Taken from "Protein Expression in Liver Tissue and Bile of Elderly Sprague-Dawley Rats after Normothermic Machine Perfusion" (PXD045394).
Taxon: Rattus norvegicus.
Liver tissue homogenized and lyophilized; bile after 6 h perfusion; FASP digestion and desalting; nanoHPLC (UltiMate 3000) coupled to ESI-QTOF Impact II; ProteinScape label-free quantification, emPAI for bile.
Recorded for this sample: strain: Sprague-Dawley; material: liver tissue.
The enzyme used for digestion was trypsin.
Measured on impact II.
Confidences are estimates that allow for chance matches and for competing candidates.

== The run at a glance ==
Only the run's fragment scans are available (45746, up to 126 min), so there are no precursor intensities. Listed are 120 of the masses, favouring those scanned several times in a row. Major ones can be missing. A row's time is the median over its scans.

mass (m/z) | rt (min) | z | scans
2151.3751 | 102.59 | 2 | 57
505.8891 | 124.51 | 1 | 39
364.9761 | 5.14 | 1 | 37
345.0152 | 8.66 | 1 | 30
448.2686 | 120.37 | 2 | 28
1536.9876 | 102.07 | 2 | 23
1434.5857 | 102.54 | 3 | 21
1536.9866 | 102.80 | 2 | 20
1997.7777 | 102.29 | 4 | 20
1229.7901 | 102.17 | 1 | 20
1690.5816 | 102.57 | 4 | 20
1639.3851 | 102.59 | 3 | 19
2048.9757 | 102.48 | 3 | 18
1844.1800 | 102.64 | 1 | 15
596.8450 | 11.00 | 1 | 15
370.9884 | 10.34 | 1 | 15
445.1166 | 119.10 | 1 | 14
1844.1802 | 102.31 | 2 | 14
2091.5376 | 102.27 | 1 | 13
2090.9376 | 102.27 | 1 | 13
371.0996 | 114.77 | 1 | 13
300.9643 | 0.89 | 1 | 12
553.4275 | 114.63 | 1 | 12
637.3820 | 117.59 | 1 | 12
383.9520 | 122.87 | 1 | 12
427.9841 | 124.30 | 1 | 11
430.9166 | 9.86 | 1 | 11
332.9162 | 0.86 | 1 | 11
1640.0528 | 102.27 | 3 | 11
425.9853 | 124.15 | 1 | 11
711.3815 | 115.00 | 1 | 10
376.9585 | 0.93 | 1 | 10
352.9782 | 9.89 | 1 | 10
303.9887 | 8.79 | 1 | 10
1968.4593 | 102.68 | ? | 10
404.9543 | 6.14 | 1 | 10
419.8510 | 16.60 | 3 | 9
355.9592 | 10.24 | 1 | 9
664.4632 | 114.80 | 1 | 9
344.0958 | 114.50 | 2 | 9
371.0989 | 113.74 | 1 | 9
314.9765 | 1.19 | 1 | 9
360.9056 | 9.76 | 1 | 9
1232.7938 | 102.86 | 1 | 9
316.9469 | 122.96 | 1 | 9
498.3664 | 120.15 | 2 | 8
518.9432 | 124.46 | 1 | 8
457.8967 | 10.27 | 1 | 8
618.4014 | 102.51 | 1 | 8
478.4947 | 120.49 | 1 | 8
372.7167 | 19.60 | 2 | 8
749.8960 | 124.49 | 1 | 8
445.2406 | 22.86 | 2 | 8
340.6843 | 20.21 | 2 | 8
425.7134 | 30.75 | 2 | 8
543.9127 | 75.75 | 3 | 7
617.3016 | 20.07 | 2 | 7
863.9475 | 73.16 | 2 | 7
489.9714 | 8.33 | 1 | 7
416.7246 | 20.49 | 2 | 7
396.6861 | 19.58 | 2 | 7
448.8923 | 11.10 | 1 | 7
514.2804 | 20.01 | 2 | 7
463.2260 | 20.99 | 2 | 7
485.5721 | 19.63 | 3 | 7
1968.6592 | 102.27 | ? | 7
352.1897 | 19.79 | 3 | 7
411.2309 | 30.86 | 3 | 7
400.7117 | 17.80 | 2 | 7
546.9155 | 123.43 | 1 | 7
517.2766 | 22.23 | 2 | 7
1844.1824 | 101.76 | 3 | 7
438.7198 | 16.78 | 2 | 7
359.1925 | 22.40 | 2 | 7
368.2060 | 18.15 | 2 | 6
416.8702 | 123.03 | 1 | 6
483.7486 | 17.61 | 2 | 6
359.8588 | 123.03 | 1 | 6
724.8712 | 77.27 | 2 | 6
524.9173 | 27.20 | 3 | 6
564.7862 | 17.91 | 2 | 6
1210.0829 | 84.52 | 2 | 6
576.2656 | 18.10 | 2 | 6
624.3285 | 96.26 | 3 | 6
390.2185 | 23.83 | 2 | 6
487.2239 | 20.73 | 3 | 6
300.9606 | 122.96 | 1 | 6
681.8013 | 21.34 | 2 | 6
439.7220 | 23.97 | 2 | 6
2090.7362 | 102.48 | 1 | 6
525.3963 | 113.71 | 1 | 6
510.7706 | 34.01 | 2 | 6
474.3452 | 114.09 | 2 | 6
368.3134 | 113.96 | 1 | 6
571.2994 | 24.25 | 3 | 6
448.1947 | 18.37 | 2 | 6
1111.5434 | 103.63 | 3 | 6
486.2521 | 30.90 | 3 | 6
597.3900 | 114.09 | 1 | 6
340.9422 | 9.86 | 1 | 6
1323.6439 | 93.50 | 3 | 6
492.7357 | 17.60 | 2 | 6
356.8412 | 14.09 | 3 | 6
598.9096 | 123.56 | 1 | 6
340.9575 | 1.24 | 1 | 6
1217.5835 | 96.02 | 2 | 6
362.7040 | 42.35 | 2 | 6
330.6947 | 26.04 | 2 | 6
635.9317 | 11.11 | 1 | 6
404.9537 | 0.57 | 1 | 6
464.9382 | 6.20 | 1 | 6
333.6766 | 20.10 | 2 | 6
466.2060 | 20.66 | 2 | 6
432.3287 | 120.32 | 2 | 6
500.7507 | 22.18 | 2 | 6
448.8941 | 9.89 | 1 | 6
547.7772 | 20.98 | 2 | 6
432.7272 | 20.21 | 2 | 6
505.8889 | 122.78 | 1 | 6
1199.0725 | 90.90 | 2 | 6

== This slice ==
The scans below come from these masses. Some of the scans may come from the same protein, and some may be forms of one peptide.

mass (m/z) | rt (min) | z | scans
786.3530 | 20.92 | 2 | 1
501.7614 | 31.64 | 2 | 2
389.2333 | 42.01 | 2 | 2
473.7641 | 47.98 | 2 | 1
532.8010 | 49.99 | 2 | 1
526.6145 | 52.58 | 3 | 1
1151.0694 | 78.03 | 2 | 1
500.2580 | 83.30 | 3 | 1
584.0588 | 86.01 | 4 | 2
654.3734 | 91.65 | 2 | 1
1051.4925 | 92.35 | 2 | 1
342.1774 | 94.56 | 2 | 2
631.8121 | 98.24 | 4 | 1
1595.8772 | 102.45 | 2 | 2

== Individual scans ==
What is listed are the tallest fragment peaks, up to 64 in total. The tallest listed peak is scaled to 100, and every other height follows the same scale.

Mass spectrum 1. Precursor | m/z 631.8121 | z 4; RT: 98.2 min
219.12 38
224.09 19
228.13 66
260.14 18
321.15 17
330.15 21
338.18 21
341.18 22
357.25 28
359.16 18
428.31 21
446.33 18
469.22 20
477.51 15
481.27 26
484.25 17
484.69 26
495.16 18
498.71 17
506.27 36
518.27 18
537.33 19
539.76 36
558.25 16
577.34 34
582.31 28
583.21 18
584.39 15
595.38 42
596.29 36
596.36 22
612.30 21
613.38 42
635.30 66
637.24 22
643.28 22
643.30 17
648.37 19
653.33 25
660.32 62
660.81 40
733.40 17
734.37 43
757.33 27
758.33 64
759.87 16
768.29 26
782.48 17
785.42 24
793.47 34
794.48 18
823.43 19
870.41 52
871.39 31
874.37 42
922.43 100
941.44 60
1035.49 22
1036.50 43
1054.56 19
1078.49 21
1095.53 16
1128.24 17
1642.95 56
Identified fragments:
b(8)-18(2+) 359.16
y(4) 506.27
y(9)(2+) 518.27
b(11)(2+) 539.76
b(12)(2+) 596.29
y(5) 635.30
b(13)(2+) 660.32
y(6) 734.37
y(8) 922.43
b(11) 1078.49
Match: THGSAGHSETLLQAVLGMVETETR (very likely)
Protein: 24-hydroxycholesterol 7-alpha-hydroxylase (Cyp39a1, A6JJ27)

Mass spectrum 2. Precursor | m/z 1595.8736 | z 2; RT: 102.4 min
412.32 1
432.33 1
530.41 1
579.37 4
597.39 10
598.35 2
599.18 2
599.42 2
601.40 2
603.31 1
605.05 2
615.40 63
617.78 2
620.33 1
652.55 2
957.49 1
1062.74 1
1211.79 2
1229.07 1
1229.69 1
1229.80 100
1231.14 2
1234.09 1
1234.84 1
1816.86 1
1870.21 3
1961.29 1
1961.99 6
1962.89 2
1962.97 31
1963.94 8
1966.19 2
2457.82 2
Identified fragments: none
Match: no confident match

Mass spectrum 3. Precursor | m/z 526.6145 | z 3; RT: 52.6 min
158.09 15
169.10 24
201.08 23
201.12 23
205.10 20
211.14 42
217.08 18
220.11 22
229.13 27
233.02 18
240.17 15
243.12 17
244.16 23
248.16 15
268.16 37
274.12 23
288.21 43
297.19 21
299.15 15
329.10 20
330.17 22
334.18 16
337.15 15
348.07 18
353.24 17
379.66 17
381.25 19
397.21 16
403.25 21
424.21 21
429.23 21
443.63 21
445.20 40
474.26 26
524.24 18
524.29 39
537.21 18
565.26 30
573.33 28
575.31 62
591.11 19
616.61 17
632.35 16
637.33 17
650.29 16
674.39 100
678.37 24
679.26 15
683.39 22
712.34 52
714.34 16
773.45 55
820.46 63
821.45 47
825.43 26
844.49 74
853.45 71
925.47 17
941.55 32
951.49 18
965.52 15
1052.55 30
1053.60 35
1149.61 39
Identified fragments:
y(1)-17 158.09
b(4) 429.23
y(8)-18(2+) 474.26
y(10)(2+) 575.31
y(5) 632.35
y(8) 965.52
y(9) 1052.55
y(10) 1149.61
Match: VDLTPSYGLTMKPR (very likely)
Protein: Cytochrome P450 1A2 (Cyp1a2, P04799)

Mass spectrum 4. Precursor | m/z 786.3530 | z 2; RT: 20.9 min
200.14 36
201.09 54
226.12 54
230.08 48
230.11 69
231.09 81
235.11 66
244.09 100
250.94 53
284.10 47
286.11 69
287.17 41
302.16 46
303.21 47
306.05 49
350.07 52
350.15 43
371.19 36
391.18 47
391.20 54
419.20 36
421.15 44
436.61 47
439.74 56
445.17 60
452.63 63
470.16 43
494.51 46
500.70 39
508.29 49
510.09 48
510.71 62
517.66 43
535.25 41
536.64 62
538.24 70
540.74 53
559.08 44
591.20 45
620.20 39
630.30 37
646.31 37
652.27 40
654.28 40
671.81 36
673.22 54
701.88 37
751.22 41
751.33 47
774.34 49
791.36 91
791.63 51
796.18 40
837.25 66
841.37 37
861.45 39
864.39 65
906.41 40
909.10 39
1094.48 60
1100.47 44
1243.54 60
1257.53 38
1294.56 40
Identified fragments:
b(2) 231.09
b(8)(2+) 391.18
y(7)-17 774.34
y(7) 791.36
b(11) 1094.48
y(10) 1100.47
b(13) 1294.56
Match: TEVAAGDHPTDAEMK (very likely)
Protein: Peptidyl-prolyl cis-trans isomerase FKBP4 (Fkbp4, Q9QVC8)

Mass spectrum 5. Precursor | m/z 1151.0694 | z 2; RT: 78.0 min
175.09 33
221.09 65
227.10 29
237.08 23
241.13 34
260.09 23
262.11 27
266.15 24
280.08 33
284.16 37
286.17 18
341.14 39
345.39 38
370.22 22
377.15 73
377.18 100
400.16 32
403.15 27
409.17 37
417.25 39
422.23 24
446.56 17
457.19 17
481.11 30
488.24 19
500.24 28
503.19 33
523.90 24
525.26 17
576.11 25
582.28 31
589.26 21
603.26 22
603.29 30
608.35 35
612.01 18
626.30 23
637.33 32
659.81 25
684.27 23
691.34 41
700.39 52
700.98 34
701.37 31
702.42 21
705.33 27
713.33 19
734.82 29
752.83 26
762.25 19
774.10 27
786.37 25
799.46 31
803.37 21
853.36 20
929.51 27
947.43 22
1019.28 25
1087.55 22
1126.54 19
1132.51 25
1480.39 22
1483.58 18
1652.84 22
Identified fragments:
b(3) 377.18
y(4) 417.25
y(7) 700.39
y(14)(2+) 701.37
y(8) 799.46
Match: YVNFQFTSGSLEEVPSVGVNK (very likely)
Protein: Biliverdin reductase A (Blvra, P46844)

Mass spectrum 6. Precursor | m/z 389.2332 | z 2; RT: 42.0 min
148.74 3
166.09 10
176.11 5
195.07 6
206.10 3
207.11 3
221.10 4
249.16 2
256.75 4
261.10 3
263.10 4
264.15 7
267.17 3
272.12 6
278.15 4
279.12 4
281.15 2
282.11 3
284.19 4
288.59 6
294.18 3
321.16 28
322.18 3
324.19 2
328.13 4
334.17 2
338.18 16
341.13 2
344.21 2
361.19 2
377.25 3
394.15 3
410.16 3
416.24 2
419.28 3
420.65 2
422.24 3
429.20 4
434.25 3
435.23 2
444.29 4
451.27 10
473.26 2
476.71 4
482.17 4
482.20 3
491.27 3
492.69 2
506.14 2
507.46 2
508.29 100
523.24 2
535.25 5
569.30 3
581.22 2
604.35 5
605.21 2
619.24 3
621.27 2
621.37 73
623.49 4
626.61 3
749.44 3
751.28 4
Identified fragments:
internal-LGL 284.19
y(2)-17 321.16
internal-GLY 334.17
y(2) 338.18
y(3)-17 434.25
y(3) 451.27
y(4)-17 491.27
y(4) 508.29
y(5)-17 604.35
y(5) 621.37
Match: GVLGLYR (near certain)
Protein: Tricarboxylate transport protein, mitochondrial (Slc25a1, P32089)

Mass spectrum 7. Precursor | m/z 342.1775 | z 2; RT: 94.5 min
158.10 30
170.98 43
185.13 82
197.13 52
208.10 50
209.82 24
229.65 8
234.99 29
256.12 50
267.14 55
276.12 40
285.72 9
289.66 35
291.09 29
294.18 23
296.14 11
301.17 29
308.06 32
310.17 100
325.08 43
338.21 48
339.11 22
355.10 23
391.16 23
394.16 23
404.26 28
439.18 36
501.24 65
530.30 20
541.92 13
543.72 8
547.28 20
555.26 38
Identified fragments:
b(3) 256.12
y(2)-17 267.14
y(6)-18(2+) 289.66
Match: SAPSGHK (toss-up)
Protein: 5'-(N(7)-methylguanosine 5'-triphospho)-[mRNA] hydrolase (Dcp1a, D4AE80), if the peptide is right

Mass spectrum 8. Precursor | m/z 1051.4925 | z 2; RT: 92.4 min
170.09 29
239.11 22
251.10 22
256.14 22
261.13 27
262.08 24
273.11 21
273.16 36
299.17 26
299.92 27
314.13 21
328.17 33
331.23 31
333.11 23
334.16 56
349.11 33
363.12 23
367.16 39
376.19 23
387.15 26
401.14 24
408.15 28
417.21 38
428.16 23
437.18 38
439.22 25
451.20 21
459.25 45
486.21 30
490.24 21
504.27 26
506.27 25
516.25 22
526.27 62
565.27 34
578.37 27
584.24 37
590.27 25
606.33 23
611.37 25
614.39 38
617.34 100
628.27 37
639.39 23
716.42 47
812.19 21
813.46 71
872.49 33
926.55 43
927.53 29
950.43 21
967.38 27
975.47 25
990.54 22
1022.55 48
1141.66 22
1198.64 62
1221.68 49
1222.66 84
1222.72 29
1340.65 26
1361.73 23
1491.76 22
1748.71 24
Identified fragments:
a(2) 251.10
b(3) 408.15
y(5) 716.42
y(6) 813.46
y(7) 926.55
y(9) 1141.66
y(10) 1198.64
y(11) 1361.73
Match: YDEGFEYGSQLPEWLLR (likely)
Protein: 24-hydroxycholesterol 7-alpha-hydroxylase (Cyp39a1, A6JJ27), if the peptide is right

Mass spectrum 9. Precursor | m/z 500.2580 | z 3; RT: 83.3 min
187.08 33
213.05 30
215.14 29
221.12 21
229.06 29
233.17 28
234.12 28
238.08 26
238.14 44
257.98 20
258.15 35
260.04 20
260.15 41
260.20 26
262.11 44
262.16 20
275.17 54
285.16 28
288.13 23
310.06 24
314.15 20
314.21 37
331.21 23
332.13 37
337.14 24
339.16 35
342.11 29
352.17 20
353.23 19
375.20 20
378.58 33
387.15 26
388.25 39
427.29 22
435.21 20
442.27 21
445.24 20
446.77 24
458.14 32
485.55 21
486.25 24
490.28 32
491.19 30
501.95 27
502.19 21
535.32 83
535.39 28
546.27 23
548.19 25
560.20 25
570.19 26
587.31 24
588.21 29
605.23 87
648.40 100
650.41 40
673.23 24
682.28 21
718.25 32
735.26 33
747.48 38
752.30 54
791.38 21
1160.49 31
Identified fragments:
a(2) 234.12
y(2)-17 258.15
y(2) 275.17
y(3) 388.25
b(4) 491.19
y(4) 535.32
b(5)-17 588.21
b(5) 605.23
y(5) 648.40
y(6) 747.48
b(6) 752.30
Match: NFNDNFVLFLQK (near certain)
Protein: Cytochrome P450 1A2 (Cyp1a2, P04799)

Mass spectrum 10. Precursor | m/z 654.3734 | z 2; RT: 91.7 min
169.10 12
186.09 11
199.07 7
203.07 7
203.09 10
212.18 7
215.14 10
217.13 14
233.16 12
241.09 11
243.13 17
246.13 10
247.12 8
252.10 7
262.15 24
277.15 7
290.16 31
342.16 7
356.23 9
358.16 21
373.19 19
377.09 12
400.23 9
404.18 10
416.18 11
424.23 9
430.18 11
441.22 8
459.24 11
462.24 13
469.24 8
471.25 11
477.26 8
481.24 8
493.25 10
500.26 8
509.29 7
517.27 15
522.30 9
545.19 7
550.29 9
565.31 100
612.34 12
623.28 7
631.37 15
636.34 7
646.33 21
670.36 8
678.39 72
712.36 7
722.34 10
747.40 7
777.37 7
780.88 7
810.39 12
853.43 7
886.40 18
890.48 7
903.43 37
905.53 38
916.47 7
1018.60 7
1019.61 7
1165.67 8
Identified fragments:
y(2) 262.15
b(5) 517.27
y(5) 565.31
b(6)-18 612.34
y(6) 678.39
y(8) 905.53
y(9) 1018.60
y(9) 13C 1019.61
y(10) 1165.67
Match: AAFLNLIGFVSR (near certain)
Protein: Biliverdin reductase A (Blvra, P46844)

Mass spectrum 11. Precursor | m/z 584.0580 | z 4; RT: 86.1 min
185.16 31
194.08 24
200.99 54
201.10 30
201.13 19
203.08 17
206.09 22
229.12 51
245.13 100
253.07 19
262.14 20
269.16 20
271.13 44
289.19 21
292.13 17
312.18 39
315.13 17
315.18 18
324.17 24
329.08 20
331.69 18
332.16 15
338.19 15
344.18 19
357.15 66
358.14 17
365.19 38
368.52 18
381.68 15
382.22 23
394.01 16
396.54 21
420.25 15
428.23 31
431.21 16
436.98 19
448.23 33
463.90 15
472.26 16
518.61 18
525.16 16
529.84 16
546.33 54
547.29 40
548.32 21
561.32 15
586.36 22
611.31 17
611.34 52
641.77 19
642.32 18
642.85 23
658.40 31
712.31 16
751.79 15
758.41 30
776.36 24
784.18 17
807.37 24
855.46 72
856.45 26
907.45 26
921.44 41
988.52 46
Identified fragments:
b(6)(2+) 331.69
b(3) 365.19
y(6)(2+) 428.23
b(4)-18 448.23
y(4) 611.34
y(5) 758.41
y(6) 855.46
b(9) 921.44
Match: LNHTVPSGDLLMLSPFWLHR (very likely)
Protein: 24-hydroxycholesterol 7-alpha-hydroxylase (Cyp39a1, A6JJ27)

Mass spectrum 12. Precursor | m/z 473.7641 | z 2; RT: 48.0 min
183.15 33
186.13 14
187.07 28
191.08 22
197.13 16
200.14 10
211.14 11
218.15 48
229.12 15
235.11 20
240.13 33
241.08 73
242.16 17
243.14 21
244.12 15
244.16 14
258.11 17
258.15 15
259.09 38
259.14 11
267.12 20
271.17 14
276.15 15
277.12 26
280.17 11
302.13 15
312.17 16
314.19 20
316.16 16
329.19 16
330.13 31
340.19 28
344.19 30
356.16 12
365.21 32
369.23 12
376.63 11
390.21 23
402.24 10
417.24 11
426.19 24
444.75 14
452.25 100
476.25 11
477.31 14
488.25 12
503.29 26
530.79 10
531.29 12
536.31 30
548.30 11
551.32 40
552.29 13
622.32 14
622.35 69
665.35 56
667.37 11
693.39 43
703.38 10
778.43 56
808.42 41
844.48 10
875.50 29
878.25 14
Identified fragments:
y(2)-18 258.15
y(2) 276.15
y(4) 536.31
y(5) 665.35
y(6) 778.43
y(7) 875.50
Match: APLEFIEK (very likely)
Protein: 24-hydroxycholesterol 7-alpha-hydroxylase (Cyp39a1, A6JJ27)

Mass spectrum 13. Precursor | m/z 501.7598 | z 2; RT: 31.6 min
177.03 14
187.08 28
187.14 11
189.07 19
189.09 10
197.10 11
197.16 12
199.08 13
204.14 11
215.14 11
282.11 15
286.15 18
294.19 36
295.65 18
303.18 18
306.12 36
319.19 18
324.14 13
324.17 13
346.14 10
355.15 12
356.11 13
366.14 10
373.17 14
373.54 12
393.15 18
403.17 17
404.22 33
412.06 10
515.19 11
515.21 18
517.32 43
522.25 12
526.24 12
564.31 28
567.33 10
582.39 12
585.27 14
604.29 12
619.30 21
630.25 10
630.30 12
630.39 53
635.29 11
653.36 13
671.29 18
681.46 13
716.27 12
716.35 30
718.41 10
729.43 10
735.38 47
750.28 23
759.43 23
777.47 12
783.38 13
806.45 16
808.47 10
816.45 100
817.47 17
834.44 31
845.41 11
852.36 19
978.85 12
Identified fragments: none
Match: none found

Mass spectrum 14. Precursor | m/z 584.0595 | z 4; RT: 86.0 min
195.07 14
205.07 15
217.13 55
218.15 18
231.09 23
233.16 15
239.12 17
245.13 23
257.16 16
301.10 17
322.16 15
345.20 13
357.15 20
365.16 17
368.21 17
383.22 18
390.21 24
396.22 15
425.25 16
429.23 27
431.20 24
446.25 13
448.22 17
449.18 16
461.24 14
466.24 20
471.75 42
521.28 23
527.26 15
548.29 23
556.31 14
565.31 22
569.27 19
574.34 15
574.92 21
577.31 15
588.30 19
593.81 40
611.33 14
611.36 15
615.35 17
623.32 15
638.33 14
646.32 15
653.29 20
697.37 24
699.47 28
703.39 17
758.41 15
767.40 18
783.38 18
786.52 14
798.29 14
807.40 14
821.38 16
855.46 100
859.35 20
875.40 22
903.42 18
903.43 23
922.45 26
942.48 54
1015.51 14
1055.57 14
Identified fragments:
y(9)(3+) 396.22
y(3) 425.25
b(4) 466.24
y(7)(2+) 471.75
b(5)-17 548.29
b(5) 565.31
y(9)(2+) 593.81
y(5) 758.41
y(6) 855.46
b(9)-18 903.43
y(7) 942.48
y(8) 1055.57
Match: LNHTVPSGDLLMLSPFWLHR (very likely)
Protein: 24-hydroxycholesterol 7-alpha-hydroxylase (Cyp39a1, A6JJ27)

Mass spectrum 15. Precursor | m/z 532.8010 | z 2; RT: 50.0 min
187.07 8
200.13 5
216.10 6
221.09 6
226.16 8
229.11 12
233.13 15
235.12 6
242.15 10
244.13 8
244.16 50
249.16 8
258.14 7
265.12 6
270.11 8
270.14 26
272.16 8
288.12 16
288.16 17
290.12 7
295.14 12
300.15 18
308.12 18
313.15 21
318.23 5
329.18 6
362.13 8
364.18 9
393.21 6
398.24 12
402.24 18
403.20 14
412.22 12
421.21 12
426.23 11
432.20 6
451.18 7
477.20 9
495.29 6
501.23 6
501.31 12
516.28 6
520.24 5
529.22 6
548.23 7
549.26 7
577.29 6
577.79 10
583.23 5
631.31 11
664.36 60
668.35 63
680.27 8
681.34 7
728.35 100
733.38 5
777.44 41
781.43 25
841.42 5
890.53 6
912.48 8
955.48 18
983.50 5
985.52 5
Identified fragments:
y(2)-18 226.16
y(5)-18(2+) 242.15
y(2) 244.16
internal-GSI 258.14
b(3)-18 270.14
b(3) 288.16
internal-LYGS 421.21
y(5) 501.31
y(6) 664.36
y(7) 777.44
y(8) 890.53
Match: SSLLYGSIPK (near certain)
Protein: Tricarboxylate transport protein, mitochondrial (Slc25a1, P32089)

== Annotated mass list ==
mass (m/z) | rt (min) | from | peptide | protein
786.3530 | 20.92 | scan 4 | TEVAAGDHPTDAEMK | Fkbp4
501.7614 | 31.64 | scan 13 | unassigned | -
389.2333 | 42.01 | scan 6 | GVLGLYR | Slc25a1
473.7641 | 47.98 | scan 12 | APLEFIEK | Cyp39a1
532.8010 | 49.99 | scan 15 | SSLLYGSIPK | Slc25a1
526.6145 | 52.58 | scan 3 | VDLTPSYGLTMKPR | Cyp1a2
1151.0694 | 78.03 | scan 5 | YVNFQFTSGSLEEVPSVGVNK | Blvra
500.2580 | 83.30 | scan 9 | NFNDNFVLFLQK | Cyp1a2
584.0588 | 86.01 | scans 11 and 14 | LNHTVPSGDLLMLSPFWLHR | Cyp39a1
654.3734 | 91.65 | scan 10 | AAFLNLIGFVSR | Blvra
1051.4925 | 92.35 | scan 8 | YDEGFEYGSQLPEWLLR (uncertain) | Cyp39a1, if the peptide is right
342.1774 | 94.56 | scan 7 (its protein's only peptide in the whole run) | SAPSGHK (uncertain) | Dcp1a, if the peptide is right (rests on one peptide)
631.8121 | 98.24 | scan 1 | THGSAGHSETLLQAVLGMVETETR | Cyp39a1
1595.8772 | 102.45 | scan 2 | unassigned | -

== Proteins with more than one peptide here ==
- Scans 1, 11, 12 and 14: 3 peptides of 24-hydroxycholesterol 7-alpha-hydroxylase (Cyp39a1, A6JJ27). These scans cover residues 51-58, 238-261 and 356-375 of its 465 residues. Scan 8 may belong here too.
- Scans 3 and 9: 2 peptides of Cytochrome P450 1A2 (Cyp1a2, P04799). These scans cover residues 254-265 and 487-500 of its 513 residues.
- Scans 5 and 10: 2 peptides of Biliverdin reductase A (Blvra, P46844). These scans cover residues 33-44 and 227-247 of its 295 residues.
- Scans 6 and 15: 2 peptides of Tricarboxylate transport protein, mitochondrial (Slc25a1, P32089). These scans cover residues 79-85 and 88-97 of its 311 residues.